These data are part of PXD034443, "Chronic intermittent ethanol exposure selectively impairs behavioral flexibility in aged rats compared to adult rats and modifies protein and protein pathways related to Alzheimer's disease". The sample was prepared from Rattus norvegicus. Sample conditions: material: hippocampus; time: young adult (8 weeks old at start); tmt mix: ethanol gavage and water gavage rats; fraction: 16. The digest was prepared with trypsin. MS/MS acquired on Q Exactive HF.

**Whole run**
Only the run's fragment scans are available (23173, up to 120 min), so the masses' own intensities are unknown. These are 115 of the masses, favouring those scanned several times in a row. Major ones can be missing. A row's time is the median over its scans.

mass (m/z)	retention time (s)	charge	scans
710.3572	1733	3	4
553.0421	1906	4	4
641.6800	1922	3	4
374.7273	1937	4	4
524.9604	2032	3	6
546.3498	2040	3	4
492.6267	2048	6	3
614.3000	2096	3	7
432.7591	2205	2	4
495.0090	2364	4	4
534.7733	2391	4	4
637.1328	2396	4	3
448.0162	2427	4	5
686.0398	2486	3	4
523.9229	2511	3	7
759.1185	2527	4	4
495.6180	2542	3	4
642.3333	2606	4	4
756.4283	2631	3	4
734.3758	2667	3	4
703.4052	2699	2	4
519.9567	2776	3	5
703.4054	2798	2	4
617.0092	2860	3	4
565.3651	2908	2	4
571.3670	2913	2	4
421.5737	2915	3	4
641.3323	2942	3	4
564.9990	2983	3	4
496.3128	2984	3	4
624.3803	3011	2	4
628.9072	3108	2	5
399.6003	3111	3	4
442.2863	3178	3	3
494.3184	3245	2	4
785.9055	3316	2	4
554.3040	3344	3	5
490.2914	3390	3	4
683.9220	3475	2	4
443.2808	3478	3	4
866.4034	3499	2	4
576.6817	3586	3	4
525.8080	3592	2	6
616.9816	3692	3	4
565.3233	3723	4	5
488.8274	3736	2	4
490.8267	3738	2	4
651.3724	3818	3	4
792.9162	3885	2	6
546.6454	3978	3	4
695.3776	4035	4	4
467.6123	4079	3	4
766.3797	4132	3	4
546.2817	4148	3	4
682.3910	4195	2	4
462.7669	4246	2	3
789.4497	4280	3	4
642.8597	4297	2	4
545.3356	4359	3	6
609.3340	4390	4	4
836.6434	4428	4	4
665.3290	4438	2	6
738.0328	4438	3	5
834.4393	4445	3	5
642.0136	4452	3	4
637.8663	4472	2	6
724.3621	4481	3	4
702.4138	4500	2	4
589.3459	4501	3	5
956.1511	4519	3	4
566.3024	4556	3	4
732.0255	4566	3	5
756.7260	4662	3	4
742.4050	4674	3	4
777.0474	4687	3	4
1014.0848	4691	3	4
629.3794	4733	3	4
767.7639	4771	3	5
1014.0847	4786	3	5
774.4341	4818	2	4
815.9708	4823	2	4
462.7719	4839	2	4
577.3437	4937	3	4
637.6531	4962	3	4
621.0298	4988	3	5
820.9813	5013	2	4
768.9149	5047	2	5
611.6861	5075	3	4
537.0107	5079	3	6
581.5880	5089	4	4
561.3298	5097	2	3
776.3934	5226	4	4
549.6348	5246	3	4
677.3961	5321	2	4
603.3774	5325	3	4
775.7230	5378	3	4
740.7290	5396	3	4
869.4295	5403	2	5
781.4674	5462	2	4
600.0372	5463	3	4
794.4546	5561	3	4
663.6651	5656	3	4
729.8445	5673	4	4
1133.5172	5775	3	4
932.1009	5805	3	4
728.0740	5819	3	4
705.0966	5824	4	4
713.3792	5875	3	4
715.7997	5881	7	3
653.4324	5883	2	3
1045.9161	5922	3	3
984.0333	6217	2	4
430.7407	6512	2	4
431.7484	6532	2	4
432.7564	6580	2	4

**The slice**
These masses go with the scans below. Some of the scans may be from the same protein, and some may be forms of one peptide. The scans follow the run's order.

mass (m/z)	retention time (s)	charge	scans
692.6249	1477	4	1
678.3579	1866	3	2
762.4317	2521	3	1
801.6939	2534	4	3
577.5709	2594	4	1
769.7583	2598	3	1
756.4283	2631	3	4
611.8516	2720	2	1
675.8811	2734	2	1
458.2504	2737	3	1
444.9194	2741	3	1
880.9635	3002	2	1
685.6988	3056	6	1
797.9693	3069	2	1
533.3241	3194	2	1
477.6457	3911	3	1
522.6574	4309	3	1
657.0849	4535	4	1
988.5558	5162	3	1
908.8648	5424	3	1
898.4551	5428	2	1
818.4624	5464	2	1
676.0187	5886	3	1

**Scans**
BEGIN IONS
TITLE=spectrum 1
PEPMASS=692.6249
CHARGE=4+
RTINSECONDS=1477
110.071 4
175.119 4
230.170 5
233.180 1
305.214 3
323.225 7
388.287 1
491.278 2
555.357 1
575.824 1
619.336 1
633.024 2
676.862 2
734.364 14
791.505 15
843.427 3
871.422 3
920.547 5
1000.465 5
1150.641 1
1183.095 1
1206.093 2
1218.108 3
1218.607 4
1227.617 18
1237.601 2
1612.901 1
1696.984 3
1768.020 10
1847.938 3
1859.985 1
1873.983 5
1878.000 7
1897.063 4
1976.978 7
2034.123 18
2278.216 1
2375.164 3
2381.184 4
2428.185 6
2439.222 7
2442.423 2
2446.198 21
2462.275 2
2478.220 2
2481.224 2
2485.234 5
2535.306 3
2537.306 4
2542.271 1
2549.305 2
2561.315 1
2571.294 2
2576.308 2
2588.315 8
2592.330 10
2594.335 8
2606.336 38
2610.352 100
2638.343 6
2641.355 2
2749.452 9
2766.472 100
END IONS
Possible identities:
1. (+304.21)-GEQDHEANK(+304.21)TEEPSK(+304.21)R (0.99)
Matched peaks: 175.119 [y1], 791.505 [y4], 920.547 [y5], 1150.641 [y7], 575.824 [y7^2], 1696.984 [y9], 1768.020 [y10], 1897.063 [y11], 633.024 [y11^3], 2034.123 [y12], 491.278 [b2], 619.336 [b3], 734.364 [b4], 871.422 [b5], 1000.465 [b6], 1847.938 [b11], 1976.978 [b12], 843.427 [a5], 110.071 [immonium H], 305.214 [tag ion]

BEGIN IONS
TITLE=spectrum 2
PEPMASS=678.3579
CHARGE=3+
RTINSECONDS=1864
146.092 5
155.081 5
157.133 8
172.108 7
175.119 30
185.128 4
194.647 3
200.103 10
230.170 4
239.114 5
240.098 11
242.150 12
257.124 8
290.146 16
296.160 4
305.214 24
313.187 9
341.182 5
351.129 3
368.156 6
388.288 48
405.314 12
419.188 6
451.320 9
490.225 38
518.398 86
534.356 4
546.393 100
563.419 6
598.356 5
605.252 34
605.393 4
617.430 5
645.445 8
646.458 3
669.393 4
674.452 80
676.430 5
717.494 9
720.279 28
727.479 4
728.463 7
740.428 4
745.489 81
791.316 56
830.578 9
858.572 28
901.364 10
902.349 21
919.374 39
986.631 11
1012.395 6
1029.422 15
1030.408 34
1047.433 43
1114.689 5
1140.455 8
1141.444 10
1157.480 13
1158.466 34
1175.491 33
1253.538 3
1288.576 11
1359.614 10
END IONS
Possible identities:
1. K(+304.21)IQALQQQADDAEDR (0.99)
Matched peaks: 175.119 [y1], 290.146 [y2], 419.188 [y3], 490.225 [y4], 605.252 [y5], 720.279 [y6], 791.316 [y7], 919.374 [y8], 1047.433 [y9], 1175.491 [y10], 1288.576 [y11], 1359.614 [y12], 546.393 [b2], 674.452 [b3], 745.489 [b4], 858.572 [b5], 986.631 [b6], 1114.689 [b7], 901.364 [y8-H2O], 902.349 [y8-NH3], 1029.422 [y9-H2O], 1030.408 [y9-NH3], 1157.480 [y10-H2O], 1158.466 [y10-NH3], 727.479 [b4-H2O], 728.463 [b4-NH3], 405.314 [a1], 518.398 [a2], 646.458 [a3], 717.494 [a4], 830.578 [a5], 157.133 [AL-CO internal], 172.108 [QA-CO internal], 185.128 [AL internal], 200.103 [QA internal], 242.150 [IQ internal], 257.124 [QQ internal], 313.187 [IQA internal], 305.214 [tag ion]

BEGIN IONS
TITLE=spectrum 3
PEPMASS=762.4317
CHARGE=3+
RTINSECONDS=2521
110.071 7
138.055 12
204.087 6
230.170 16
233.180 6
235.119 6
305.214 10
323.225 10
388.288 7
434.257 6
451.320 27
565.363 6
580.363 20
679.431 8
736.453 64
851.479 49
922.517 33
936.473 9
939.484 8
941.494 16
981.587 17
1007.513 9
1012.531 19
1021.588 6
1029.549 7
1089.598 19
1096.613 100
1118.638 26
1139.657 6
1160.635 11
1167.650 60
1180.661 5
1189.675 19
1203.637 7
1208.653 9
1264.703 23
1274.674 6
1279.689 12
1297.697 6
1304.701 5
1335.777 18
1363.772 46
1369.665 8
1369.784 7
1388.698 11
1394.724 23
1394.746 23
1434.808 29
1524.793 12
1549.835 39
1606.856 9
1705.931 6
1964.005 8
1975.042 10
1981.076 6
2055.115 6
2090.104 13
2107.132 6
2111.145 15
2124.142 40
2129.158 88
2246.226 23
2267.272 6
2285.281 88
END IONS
Possible identities:
1. (+304.21)-EK(+304.21)DDAPVADGVEK(+304.21) (0.99)
Matched peaks: 451.320 [y1], 580.363 [y2], 679.431 [y3], 736.453 [y4], 851.479 [y5], 922.517 [y6], 1021.588 [y7], 1118.638 [y8], 1189.675 [y9], 1304.701 [y10], 434.257 [b1], 981.587 [b3], 1096.613 [b4], 1167.650 [b5], 1264.703 [b6], 1363.772 [b7], 1434.808 [b8], 1549.835 [b9], 1606.856 [b10], 1705.931 [b11], 1139.657 [a5], 1335.777 [a7], 2285.281 [p], 305.214 [tag ion]

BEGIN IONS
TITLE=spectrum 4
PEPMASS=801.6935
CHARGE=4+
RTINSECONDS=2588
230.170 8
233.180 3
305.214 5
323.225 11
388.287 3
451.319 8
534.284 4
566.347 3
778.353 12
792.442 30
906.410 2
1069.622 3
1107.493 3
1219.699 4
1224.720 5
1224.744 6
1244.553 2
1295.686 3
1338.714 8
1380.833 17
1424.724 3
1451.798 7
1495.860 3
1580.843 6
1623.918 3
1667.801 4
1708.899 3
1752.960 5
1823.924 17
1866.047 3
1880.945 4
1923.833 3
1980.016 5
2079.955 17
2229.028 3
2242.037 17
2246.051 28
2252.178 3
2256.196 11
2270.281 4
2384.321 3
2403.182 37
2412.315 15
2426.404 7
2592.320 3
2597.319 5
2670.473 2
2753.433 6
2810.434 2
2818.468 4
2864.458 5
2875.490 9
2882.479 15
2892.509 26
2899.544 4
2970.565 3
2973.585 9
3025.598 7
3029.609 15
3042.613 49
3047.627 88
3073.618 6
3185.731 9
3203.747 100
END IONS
Possible identities:
1. (+304.21)-NDEDQK(+304.21)IEQDGVK(+304.21)PEDK(+304.21) (0.99)
Matched peaks: 451.319 [y1], 566.347 [y2], 792.442 [y4], 1224.744 [y5], 1380.833 [y7], 1495.860 [y8], 1623.918 [y9], 1752.960 [y10], 1866.047 [y11], 2426.404 [y13], 2670.473 [y15], 534.284 [b2], 778.353 [b4], 906.410 [b5], 1338.714 [b6], 1451.798 [b7], 1580.843 [b8], 1708.899 [b9], 1823.924 [b10], 1880.945 [b11], 1980.016 [b12], 2412.315 [b13], 2753.433 [b16], 2384.321 [a13], 3203.747 [p], 305.214 [tag ion]

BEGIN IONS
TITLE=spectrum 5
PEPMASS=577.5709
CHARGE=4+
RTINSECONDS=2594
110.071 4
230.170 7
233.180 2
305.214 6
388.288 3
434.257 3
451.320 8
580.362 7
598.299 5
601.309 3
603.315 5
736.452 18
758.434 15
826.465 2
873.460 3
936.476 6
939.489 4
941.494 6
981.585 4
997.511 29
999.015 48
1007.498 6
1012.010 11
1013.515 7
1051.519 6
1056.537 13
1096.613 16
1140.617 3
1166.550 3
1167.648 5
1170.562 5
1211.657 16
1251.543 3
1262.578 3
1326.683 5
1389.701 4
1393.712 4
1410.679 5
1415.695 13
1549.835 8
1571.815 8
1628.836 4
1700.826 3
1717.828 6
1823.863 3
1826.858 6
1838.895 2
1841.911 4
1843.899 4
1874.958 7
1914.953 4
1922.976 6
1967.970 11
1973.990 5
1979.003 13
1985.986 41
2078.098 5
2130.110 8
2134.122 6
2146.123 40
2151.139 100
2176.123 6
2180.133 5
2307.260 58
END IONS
Possible identities:
1. (+304.21)-EK(+304.21)DDAPVADGVEK(+304.21) with a sodium ion in place of a proton (+21.982 Da) (unlocalised) (0.40)
Matched peaks: 451.320 [y1], 580.362 [y2], 736.452 [y4], 873.460 [y5], 1140.617 [y8], 1211.657 [y9], 1326.683 [y10], 434.257 [b1], 981.585 [b3], 1096.613 [b4], 1167.648 [b5], 1571.815 [b9], 1628.836 [b10], 2307.260 [p], 305.214 [tag ion]

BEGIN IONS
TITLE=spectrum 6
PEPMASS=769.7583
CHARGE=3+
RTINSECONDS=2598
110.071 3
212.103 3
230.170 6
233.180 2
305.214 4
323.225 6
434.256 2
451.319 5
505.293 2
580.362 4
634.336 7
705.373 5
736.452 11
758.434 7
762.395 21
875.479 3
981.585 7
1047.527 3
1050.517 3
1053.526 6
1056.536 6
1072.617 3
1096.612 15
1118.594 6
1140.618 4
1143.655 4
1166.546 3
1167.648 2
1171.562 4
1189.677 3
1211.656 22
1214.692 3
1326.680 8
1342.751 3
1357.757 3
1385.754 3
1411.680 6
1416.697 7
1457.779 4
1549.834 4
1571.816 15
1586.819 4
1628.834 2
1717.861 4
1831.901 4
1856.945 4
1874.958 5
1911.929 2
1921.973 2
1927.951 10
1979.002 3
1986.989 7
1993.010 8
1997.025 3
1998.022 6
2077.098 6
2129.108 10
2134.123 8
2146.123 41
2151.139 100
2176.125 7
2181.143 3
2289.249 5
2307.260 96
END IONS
Possible identities: unknown

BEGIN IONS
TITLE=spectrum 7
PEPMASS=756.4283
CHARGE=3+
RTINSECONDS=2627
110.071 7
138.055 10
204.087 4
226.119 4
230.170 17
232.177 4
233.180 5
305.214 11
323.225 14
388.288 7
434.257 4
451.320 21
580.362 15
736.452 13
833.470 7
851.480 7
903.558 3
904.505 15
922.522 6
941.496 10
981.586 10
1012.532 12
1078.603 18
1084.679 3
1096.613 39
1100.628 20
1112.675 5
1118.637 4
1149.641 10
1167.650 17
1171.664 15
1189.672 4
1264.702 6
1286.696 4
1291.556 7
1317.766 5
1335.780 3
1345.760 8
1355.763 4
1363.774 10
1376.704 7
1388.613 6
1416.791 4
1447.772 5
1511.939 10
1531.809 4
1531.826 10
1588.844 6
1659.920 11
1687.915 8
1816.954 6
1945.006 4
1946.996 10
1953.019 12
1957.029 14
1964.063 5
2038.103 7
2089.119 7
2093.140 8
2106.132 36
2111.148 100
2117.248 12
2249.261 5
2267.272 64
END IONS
Against scan 3, the neutral mass is about 18.01 Da lighter. Shared peaks include that scan's b3, b4, b5, b6, b7, y1, y2 and y4. Moved by the same mass: that scan's b9 to 1531.826, b10 to 1588.844, b11 to 1687.915, y5 to 833.470, y6 to 904.505.
Possible identities:
1. (+304.21)-EK(+304.21)DDAPVAD(-18.01)GVEK(+304.21) (0.75)
Matched peaks: 451.320 [y1], 580.362 [y2], 736.452 [y4], 833.470 [y5], 904.505 [y6], 1100.628 [y8], 1171.664 [y9], 1286.696 [y10], 434.257 [b1], 981.586 [b3], 1096.613 [b4], 1167.650 [b5], 1264.702 [b6], 1363.774 [b7], 1531.826 [b9], 1588.844 [b10], 1687.915 [b11], 1816.954 [b12], 1078.603 [b4-H2O], 1149.641 [b5-H2O], 1345.760 [b7-H2O], 1416.791 [b8-H2O], 1335.780 [a7], 1659.920 [a11], 2267.272 [p], 305.214 [tag ion]

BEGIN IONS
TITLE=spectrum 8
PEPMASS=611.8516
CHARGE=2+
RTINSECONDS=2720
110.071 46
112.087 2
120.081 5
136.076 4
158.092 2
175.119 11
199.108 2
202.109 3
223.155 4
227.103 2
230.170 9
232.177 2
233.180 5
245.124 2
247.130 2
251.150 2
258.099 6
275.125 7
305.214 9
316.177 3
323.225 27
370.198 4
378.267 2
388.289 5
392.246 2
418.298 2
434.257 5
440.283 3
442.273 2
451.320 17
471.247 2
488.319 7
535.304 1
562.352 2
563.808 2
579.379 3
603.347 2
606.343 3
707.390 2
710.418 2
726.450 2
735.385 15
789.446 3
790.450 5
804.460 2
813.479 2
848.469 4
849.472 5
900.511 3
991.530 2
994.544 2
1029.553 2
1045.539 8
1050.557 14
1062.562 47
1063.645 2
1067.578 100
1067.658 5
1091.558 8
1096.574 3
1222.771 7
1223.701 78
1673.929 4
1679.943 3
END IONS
Possible identities:
1. (+304.21)-ETAELLSR (0.90)
Matched peaks: 175.119 [y1], 488.319 [y4], 789.446 [y7], 434.257 [b1], 535.304 [b2], 606.343 [b3], 735.385 [b4], 848.469 [b5], 158.092 [y1-NH3], 245.124 [y2-NH3], 707.390 [a4], 112.087 [immonium R-NH3], 305.214 [tag ion]

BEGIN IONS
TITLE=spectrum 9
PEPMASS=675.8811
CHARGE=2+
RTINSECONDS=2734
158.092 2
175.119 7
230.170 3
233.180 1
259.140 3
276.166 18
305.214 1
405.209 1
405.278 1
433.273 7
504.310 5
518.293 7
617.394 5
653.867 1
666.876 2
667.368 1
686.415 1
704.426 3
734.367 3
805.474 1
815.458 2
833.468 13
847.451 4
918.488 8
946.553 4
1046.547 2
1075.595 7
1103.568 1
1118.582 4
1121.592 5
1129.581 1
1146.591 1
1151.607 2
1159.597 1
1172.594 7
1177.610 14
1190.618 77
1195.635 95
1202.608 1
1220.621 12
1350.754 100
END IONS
Possible identities:
1. (+304.21)-QALSEIETR (0.99)
Matched peaks: 175.119 [y1], 276.166 [y2], 405.209 [y3], 518.293 [y4], 734.367 [y6], 847.451 [y7], 918.488 [y8], 433.273 [b1], 504.310 [b2], 617.394 [b3], 704.426 [b4], 833.468 [b5], 946.553 [b6], 1075.595 [b7], 158.092 [y1-NH3], 259.140 [y2-NH3], 686.415 [b4-H2O], 815.458 [b5-H2O], 405.278 [a1], 805.474 [a5], 666.876 [p-H2O^2], 667.368 [p-NH3^2], 1350.754 [p], 305.214 [tag ion]

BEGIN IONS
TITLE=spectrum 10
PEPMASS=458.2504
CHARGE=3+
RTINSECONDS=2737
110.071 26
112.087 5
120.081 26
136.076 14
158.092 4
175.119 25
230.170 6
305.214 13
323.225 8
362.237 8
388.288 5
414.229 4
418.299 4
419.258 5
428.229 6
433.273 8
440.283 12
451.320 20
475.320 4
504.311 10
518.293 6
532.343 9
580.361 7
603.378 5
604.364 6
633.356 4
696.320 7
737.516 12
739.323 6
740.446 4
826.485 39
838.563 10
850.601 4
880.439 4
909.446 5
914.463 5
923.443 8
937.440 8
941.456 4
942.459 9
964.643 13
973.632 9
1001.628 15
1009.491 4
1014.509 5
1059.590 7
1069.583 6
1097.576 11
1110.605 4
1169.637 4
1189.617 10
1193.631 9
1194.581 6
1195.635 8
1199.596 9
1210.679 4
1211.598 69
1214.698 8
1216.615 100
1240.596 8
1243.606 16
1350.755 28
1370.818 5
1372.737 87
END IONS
Possible identities:
1. (+304.21)-QALSEIETR + a sodium ion in place of a proton (+21.982 Da) (site open) (0.40)
Matched peaks: 175.119 [y1], 518.293 [y4], 433.273 [b1], 504.311 [b2], 1097.576 [b7], 158.092 [y1-NH3], 739.323 [y6-NH3], 923.443 [y8-NH3], 1069.583 [a7], 1372.737 [p], 112.087 [immonium R-NH3], 305.214 [tag ion]

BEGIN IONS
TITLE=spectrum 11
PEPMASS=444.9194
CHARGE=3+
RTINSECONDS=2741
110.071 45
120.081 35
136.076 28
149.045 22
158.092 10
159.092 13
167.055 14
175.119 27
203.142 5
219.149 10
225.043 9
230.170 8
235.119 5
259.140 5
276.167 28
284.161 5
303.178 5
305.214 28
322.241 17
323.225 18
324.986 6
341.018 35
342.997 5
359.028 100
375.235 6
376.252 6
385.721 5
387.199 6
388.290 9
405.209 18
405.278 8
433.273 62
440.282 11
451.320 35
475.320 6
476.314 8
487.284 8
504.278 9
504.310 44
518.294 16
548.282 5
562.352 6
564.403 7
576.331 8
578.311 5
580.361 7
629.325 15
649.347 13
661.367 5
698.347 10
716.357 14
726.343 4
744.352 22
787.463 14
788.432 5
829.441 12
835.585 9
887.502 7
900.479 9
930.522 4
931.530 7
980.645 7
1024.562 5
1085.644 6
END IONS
Against scan 9, this peptide measures about 18.01 Da lighter. The peaks in common include that scan's b1, b2, y1, y2, y3 and y4. Moved by the same mass: scan 9's y6 to 716.357, y7 to 829.441, y8 to 900.479.
Possible identities:
1. (+304.21)-QALSE(-18.01)IETR (0.60)
2. (+304.21)-QALS(-18.01)EIETR (0.30)
Matched peaks for the first candidate: 175.119 [y1], 276.167 [y2], 405.209 [y3], 518.294 [y4], 629.325 [y5], 716.357 [y6], 829.441 [y7], 900.479 [y8], 433.273 [b1], 504.310 [b2], 158.092 [y1-NH3], 259.140 [y2-NH3], 387.199 [y3-H2O], 698.347 [y6-H2O], 487.284 [b2-NH3], 405.278 [a1], 476.314 [a2], 305.214 [tag ion]

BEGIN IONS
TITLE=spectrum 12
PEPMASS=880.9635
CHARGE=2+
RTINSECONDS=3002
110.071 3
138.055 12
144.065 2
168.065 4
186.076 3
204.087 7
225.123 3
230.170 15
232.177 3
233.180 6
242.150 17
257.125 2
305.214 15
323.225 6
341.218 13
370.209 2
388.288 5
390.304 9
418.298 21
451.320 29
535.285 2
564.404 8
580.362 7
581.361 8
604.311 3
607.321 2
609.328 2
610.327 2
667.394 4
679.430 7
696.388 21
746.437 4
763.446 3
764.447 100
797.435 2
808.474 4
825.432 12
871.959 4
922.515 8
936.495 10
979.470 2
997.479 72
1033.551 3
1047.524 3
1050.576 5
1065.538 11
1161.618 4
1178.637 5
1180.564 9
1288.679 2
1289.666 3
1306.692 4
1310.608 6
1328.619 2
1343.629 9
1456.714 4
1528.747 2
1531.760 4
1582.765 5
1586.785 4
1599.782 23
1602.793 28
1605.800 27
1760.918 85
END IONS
Possible identities:
1. (+304.21)-LYDEGDPSEK(+304.21) (0.99)
Matched peaks: 451.320 [y1], 580.362 [y2], 667.394 [y3], 764.447 [y4], 936.495 [y6], 1065.538 [y7], 1180.564 [y8], 1343.629 [y9], 418.298 [b1], 581.361 [b2], 696.388 [b3], 825.432 [b4], 997.479 [b6], 1310.608 [b9], 746.437 [y4-H2O], 1047.524 [y7-H2O], 979.470 [b6-H2O], 390.304 [a1], 797.435 [a4], 871.959 [p-H2O^2], 1760.918 [p], 305.214 [tag ion]

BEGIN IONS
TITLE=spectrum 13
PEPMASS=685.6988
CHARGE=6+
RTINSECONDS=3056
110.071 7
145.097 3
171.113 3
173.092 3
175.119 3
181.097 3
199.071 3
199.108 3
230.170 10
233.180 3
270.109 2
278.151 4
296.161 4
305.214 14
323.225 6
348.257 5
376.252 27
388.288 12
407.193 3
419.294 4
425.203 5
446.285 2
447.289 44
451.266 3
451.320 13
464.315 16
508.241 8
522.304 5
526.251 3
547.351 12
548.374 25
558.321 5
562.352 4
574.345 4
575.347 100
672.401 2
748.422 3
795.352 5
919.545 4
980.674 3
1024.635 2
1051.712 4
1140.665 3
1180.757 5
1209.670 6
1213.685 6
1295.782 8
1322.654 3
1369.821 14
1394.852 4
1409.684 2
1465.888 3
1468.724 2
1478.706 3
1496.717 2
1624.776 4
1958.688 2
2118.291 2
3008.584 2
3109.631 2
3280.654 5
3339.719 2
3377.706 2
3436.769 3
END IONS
Possible identities:
1. (+304.21)-AAQPPTETAESSQAEEEK(+304.21)EAVDEAK(+304.21)PK(+304.21) with a sodium ion in place of a proton (+21.982 Da); the site is not settled (0.90)
Matched peaks: 451.320 [y1], 548.374 [y2], 980.674 [y3], 1051.712 [y4], 1180.757 [y5], 1295.782 [y6], 1394.852 [y7], 1465.888 [y8], 376.252 [b1], 447.289 [b2], 575.347 [b3], 672.401 [b4], 1322.654 [b10], 1409.684 [b11], 1496.717 [b12], 1624.776 [b13], 558.321 [b3-NH3], 1478.706 [b12-H2O], 348.257 [a1], 419.294 [a2], 547.351 [a3], 1468.724 [a12], 145.097 [TA-CO internal], 171.113 [AV internal], 173.092 [TA internal], 181.097 [PT-H2O internal], 199.108 [PT internal], 278.151 [PPT-H2O internal], 296.161 [PPT internal], 425.203 [PPTE internal], 526.251 [PPTET internal], 562.352 [EK(+304.21) internal], 305.214 [tag ion]

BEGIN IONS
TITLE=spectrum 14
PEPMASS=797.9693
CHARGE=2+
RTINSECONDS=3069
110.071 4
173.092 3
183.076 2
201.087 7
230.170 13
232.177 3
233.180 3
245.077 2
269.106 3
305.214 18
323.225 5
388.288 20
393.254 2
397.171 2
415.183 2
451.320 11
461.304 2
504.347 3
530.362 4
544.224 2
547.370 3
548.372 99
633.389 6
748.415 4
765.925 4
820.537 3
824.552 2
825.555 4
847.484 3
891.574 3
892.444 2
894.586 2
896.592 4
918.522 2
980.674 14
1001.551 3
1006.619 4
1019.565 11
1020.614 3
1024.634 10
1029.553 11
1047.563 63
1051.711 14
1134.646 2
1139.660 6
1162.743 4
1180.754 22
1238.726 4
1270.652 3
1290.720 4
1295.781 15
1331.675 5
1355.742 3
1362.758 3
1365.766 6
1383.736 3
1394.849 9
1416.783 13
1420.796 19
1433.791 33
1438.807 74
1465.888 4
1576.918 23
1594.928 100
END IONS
Against scan 13, the neutral mass is about 2514.23 Da lighter. Recurring here: that scan's y1, y2, y3, y4, y5, y6, y7 and y8.
Possible identities:
1. EAVDEAK(+304.21)PK(+304.21) (0.99)
Matched peaks: 451.320 [y1], 548.372 [y2], 980.674 [y3], 1051.711 [y4], 1180.754 [y5], 1295.781 [y6], 1394.849 [y7], 1465.888 [y8], 201.087 [b2], 415.183 [b4], 544.224 [b5], 1047.563 [b7], 530.362 [y2-H2O], 1162.743 [y5-H2O], 183.076 [b2-H2O], 397.171 [b4-H2O], 1029.553 [b7-H2O], 173.092 [a2], 1019.565 [a7], 1594.928 [p], 633.389 [EAK(+304.21) internal], 748.415 [DEAK(+304.21) internal], 305.214 [tag ion]

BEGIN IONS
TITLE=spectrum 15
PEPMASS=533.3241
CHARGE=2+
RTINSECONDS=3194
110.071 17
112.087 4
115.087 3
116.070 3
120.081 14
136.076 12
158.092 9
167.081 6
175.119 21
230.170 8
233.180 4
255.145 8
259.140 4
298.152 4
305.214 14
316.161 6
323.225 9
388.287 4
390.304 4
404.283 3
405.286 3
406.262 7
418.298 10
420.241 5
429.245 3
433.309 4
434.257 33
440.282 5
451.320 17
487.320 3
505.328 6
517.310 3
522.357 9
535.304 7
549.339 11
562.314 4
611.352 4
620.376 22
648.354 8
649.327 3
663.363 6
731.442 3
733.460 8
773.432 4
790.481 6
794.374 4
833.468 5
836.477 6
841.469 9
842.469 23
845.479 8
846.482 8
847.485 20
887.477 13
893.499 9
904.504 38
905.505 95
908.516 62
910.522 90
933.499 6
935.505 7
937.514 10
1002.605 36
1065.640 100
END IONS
Possible identities:
1. (+304.21)-IMAIGTR (0.90)
Matched peaks: 175.119 [y1], 517.310 [y5], 648.354 [y6], 418.298 [b1], 549.339 [b2], 620.376 [b3], 733.460 [b4], 790.481 [b5], 158.092 [y1-NH3], 259.140 [y2-NH3], 316.161 [y3-NH3], 429.245 [y4-NH3], 390.304 [a1], 1065.640 [p], 112.087 [immonium R-NH3], 305.214 [tag ion]

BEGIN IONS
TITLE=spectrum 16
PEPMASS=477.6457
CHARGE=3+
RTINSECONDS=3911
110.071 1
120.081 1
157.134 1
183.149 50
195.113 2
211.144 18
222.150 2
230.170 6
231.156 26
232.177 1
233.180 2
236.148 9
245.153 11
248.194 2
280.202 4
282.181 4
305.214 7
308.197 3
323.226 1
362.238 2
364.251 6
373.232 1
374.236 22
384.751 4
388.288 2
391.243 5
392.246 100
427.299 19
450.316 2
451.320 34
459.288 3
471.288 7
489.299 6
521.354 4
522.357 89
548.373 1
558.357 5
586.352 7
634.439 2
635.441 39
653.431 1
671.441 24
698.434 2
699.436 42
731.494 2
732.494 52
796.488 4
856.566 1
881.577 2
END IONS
Possible identities:
1. (+304.21)-SPPIPLAK(+304.21) (0.99)
Matched peaks: 451.320 [y1], 522.357 [y2], 635.441 [y3], 732.494 [y4], 392.246 [b1], 489.299 [b2], 586.352 [b3], 699.436 [b4], 796.488 [b5], 471.288 [b2-H2O], 364.251 [a1], 558.357 [a3], 671.441 [a4], 183.149 [PI-CO internal], 195.113 [PP internal], 211.144 [PI internal], 282.181 [PLA internal], 308.197 [PPI internal], 305.214 [tag ion]

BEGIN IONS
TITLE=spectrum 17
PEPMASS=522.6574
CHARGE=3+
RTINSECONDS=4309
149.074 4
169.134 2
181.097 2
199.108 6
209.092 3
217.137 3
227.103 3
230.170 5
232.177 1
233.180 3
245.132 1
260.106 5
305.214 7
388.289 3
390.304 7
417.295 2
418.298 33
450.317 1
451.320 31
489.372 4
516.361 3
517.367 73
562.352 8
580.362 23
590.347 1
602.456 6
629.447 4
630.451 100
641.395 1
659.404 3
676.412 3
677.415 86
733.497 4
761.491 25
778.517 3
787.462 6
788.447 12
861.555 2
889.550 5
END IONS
Possible identities:
1. (+304.21)-LVLMQPEK(+304.21) (0.99)
Matched peaks: 451.320 [y1], 580.362 [y2], 677.415 [y3], 418.298 [b1], 517.367 [b2], 630.451 [b3], 761.491 [b4], 889.550 [b5], 562.352 [y2-H2O], 659.404 [y3-H2O], 787.462 [y4-H2O], 788.447 [y4-NH3], 390.304 [a1], 489.372 [a2], 602.456 [a3], 733.497 [a4], 861.555 [a5], 199.108 [PE-CO internal], 209.092 [PE-H2O internal], 217.137 [LM-CO internal], 227.103 [PE internal], 245.132 [LM internal], 260.106 [MQ internal], 305.214 [tag ion]

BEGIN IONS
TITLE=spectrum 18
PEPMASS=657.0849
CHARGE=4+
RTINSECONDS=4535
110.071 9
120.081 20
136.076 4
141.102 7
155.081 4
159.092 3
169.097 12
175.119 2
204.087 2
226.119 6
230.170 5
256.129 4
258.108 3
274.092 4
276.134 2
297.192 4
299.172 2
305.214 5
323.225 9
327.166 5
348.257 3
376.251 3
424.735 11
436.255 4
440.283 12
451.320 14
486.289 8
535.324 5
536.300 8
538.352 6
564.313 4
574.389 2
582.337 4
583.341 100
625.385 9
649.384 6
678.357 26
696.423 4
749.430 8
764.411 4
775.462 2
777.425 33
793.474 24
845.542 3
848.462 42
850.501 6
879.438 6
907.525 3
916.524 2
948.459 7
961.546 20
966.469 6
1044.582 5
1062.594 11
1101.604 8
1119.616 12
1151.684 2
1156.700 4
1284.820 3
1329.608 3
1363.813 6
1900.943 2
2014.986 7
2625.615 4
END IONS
Possible identities:
1. (+304.21)-SGSIDDSFTDFQEVPASSK(+304.21) (0.99)
Matched peaks: 451.320 [y1], 538.352 [y2], 625.385 [y3], 696.423 [y4], 793.474 [y5], 536.300 [b3], 649.384 [b4], 764.411 [b5], 879.438 [b6], 966.469 [b7], 1329.608 [b10], 775.462 [y5-H2O], 948.459 [b7-H2O], 256.129 [PAS internal], 120.081 [immonium F], 305.214 [tag ion]

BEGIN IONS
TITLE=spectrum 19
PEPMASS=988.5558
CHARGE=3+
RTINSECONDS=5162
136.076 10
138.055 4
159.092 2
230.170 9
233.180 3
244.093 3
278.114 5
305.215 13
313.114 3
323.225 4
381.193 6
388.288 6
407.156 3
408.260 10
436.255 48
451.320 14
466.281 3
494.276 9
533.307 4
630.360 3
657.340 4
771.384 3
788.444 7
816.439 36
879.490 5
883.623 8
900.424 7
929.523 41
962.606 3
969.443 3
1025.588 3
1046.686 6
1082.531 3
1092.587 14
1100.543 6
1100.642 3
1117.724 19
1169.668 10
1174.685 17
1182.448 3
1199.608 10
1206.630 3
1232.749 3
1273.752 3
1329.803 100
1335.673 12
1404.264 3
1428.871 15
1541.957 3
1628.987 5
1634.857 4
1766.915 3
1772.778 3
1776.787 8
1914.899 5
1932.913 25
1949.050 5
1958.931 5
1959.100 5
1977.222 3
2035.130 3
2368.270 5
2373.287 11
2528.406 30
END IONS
Possible identities:
1. (+304.21)-MPPWIYNESLVPDAYK(+304.21)K(+304.21) (0.99)
Matched peaks: 451.320 [y1], 883.623 [y2], 1046.686 [y3], 1117.724 [y4], 1232.749 [y5], 1329.803 [y6], 1428.871 [y7], 1541.957 [y8], 1628.987 [y9], 2035.130 [y12], 2528.406 [y16], 436.255 [b1], 533.307 [b2], 630.360 [b3], 816.439 [b4], 929.523 [b5], 1092.587 [b6], 1206.630 [b7], 1335.673 [b8], 1634.857 [b11], 408.260 [a1], 788.444 [a4], 244.093 [NE internal], 278.114 [YN internal], 381.193 [PPW internal], 407.156 [YNE internal], 494.276 [PPWI internal], 657.340 [PPWIY internal], 771.384 [PPWIYN internal], 879.490 [PDAYK(+304.21) internal], 136.076 [immonium Y], 159.092 [immonium W], 305.215 [tag ion]

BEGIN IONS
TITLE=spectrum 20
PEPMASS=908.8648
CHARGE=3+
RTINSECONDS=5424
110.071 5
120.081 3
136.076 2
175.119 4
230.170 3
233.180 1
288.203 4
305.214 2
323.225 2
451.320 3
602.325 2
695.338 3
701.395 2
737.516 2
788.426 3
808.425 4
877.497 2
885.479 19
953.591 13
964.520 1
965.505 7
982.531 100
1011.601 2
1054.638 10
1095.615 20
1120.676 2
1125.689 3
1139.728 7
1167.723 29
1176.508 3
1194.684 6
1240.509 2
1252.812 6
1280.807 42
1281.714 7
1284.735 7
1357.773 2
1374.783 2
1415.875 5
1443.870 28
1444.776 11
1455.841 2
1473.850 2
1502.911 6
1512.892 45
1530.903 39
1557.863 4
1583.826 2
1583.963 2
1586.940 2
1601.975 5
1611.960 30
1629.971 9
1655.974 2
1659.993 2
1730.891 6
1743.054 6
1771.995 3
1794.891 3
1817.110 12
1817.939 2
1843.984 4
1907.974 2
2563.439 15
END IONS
Possible identities:
1. (+304.21)-K(+304.21)TDTLLYSVLPPSVANELR (0.99)
Matched peaks: 175.119 [y1], 288.203 [y2], 602.325 [y5], 701.395 [y6], 788.426 [y7], 885.479 [y8], 982.531 [y9], 1095.615 [y10], 1194.684 [y11], 1281.714 [y12], 1444.776 [y13], 1557.863 [y14], 1771.995 [y16], 737.516 [b1], 953.591 [b3], 1054.638 [b4], 1167.723 [b5], 1280.807 [b6], 1443.870 [b7], 1530.903 [b8], 1629.971 [b9], 1743.054 [b10], 964.520 [y9-H2O], 965.505 [y9-NH3], 877.497 [y16-H2O^2], 1512.892 [b8-H2O], 1611.960 [b9-H2O], 1139.728 [a5], 1252.812 [a6], 1415.875 [a7], 1502.911 [a8], 1601.975 [a9], 136.076 [immonium Y], 305.214 [tag ion]

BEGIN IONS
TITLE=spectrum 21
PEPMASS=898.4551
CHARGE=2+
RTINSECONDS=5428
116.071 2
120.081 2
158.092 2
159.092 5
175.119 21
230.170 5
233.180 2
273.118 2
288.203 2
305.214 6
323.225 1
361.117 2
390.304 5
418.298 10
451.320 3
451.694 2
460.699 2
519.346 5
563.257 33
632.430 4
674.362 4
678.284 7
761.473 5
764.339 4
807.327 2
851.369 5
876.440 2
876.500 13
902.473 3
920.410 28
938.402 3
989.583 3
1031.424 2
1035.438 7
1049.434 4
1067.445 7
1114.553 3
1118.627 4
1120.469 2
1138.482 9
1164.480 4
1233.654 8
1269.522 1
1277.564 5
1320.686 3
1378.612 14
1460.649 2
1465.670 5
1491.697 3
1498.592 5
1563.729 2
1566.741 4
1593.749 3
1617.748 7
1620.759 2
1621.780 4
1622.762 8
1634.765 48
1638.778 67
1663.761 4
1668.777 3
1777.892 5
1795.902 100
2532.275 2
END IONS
Possible identities:
1. (+304.21)-LTLEDLEDSWDR (0.99)
Matched peaks: 175.119 [y1], 563.257 [y4], 678.284 [y5], 807.327 [y6], 920.410 [y7], 1035.438 [y8], 1164.480 [y9], 1277.564 [y10], 1378.612 [y11], 418.298 [b1], 519.346 [b2], 632.430 [b3], 761.473 [b4], 876.500 [b5], 989.583 [b6], 1118.627 [b7], 1233.654 [b8], 1320.686 [b9], 1621.780 [b11], 158.092 [y1-NH3], 273.118 [y2-NH3], 390.304 [a1], 1795.902 [p], 159.092 [immonium W], 305.214 [tag ion]

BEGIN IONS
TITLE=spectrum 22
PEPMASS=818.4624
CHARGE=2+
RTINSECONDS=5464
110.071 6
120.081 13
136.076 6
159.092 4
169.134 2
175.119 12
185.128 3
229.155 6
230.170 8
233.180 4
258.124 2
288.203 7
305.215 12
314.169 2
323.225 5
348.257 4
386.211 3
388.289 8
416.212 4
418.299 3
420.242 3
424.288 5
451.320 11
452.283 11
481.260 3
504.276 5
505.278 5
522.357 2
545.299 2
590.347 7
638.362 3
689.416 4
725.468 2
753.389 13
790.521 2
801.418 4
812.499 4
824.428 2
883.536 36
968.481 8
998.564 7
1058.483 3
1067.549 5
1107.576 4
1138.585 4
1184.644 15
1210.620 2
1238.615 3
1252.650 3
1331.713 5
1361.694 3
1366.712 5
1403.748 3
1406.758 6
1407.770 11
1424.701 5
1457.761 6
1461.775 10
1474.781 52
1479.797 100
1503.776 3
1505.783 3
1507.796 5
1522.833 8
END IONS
Possible identities:
1. (+304.21)-FWDASGVALRPL (0.99)
Matched peaks: 229.155 [y2], 725.468 [y7], 812.499 [y8], 883.536 [y9], 998.564 [y10], 1184.644 [y11], 452.283 [b1], 638.362 [b2], 753.389 [b3], 824.428 [b4], 968.481 [b6], 1067.549 [b7], 1138.585 [b8], 1407.770 [b10], 424.288 [a1], 120.081 [immonium F], 159.092 [immonium W], 305.215 [tag ion]

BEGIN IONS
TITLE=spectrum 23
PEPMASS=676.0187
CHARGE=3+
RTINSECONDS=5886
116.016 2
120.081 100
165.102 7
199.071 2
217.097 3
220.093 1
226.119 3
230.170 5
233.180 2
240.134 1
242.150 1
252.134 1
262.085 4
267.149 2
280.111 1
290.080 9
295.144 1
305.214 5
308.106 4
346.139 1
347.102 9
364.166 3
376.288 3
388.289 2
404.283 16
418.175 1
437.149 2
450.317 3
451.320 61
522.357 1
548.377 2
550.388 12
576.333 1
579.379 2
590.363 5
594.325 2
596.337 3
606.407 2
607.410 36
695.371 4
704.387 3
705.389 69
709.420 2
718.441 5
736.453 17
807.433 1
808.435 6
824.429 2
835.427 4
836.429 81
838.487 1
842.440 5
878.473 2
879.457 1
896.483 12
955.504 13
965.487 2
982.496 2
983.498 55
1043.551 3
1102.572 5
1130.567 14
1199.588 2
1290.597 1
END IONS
Possible identities:
1. (+304.21)-VWDMFFC(+57.02)EGVK(+304.21) (0.99)
Matched peaks: 451.320 [y1], 550.388 [y2], 607.410 [y3], 736.453 [y4], 896.483 [y5], 1043.551 [y6], 404.283 [b1], 590.363 [b2], 705.389 [b3], 836.429 [b4], 983.498 [b5], 1130.567 [b6], 1290.597 [b7], 718.441 [y4-H2O], 878.473 [y5-H2O], 879.457 [y5-NH3], 965.487 [b5-H2O], 376.288 [a1], 808.435 [a4], 955.504 [a5], 1102.572 [a6], 262.085 [C(+57.02)E-CO internal], 267.149 [FF-CO internal], 280.111 [FC(+57.02)-CO internal], 290.080 [C(+57.02)E internal], 295.144 [FF internal], 308.106 [FC(+57.02) internal], 347.102 [C(+57.02)EG internal], 437.149 [FC(+57.02)E internal], 120.081 [immonium F], 305.214 [tag ion]

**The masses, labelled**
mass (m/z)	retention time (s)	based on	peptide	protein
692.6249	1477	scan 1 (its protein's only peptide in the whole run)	(+304.21)-GEQDHEANK(+304.21)TEEPSK(+304.21)R	Abcg2 (rests on one peptide)
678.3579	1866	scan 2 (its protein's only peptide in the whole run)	K(+304.21)IQALQQQADDAEDR	Tpm4 (rests on one peptide)
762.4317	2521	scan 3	(+304.21)-EK(+304.21)DDAPVADGVEK(+304.21)	Gap43
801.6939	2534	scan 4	(+304.21)-NDEDQK(+304.21)IEQDGVK(+304.21)PEDK(+304.21)	Gap43
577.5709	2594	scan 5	(+304.21)-EK(+304.21)DDAPVADGVEK(+304.21) and a sodium ion in place of a proton (+21.982 Da), position not fixed by the fragments (only a guess)	Gap43, if the peptide is right
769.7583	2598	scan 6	unlabelled	-
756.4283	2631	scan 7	(+304.21)-EK(+304.21)DDAPVAD(-18.01)GVEK(+304.21) (uncertain)	Gap43, if the peptide is right
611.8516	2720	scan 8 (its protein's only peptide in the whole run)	(+304.21)-ETAELLSR	Inpp1 (rests on one peptide)
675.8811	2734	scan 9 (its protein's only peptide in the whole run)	(+304.21)-QALSEIETR	Stx1a (rests on one peptide)
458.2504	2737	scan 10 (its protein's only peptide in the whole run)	(+304.21)-QALSEIETR + a sodium ion in place of a proton (+21.982 Da) (site open) (only a guess)	Stx1a, if the peptide is right (rests on one peptide)
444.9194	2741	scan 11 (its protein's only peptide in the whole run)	(+304.21)-QALSE(-18.01)IETR (site uncertain)	Stx1a (rests on one peptide)
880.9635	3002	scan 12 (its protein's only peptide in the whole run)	(+304.21)-LYDEGDPSEK(+304.21)	Nacc1 (rests on one peptide)
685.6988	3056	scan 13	(+304.21)-AAQPPTETAESSQAEEEK(+304.21)EAVDEAK(+304.21)PK(+304.21) + a sodium ion in place of a proton (+21.982 Da) (site open)	Gap43
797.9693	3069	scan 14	EAVDEAK(+304.21)PK(+304.21)	Gap43
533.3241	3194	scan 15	(+304.21)-IMAIGTR	Llgl1
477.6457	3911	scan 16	(+304.21)-SPPIPLAK(+304.21)	Pdia4
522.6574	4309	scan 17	(+304.21)-LVLMQPEK(+304.21)	Pdia4
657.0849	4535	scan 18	(+304.21)-SGSIDDSFTDFQEVPASSK(+304.21)	Synrg
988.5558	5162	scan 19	(+304.21)-MPPWIYNESLVPDAYK(+304.21)K(+304.21)	Synrg
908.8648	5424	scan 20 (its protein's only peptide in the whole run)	(+304.21)-K(+304.21)TDTLLYSVLPPSVANELR	Gucy1b1 (rests on one peptide)
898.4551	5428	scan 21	(+304.21)-LTLEDLEDSWDR	Prpf8
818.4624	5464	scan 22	(+304.21)-FWDASGVALRPL	Llgl1
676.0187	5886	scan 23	(+304.21)-VWDMFFC(+57.02)EGVK(+304.21)	Tbc1d10b

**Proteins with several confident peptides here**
- Scans 3, 4, 13 and 14: 4 peptides of Neuromodulin (Gap43, P07936). These scans cover residues 14-30, 68-80 and 181-207 of its 226 residues. Scans 5 and 7 may belong here too.
- Scans 15 and 22: 2 peptides of Lethal(2) giant larvae protein homolog 1 (Llgl1, G3V6I1). These scans cover residues 48-54 and 458-469 of its 1067 residues.
- Scans 16 and 17: 2 peptides of Protein disulfide-isomerase A4 (Pdia4, P38659). These scans cover residues 225-232 and 353-360 of its 643 residues.
- Scans 18 and 19: 2 peptides of Synergin gamma (Synrg, Q9JKC9). These scans cover residues 387-403 and 565-583 of its 1329 residues.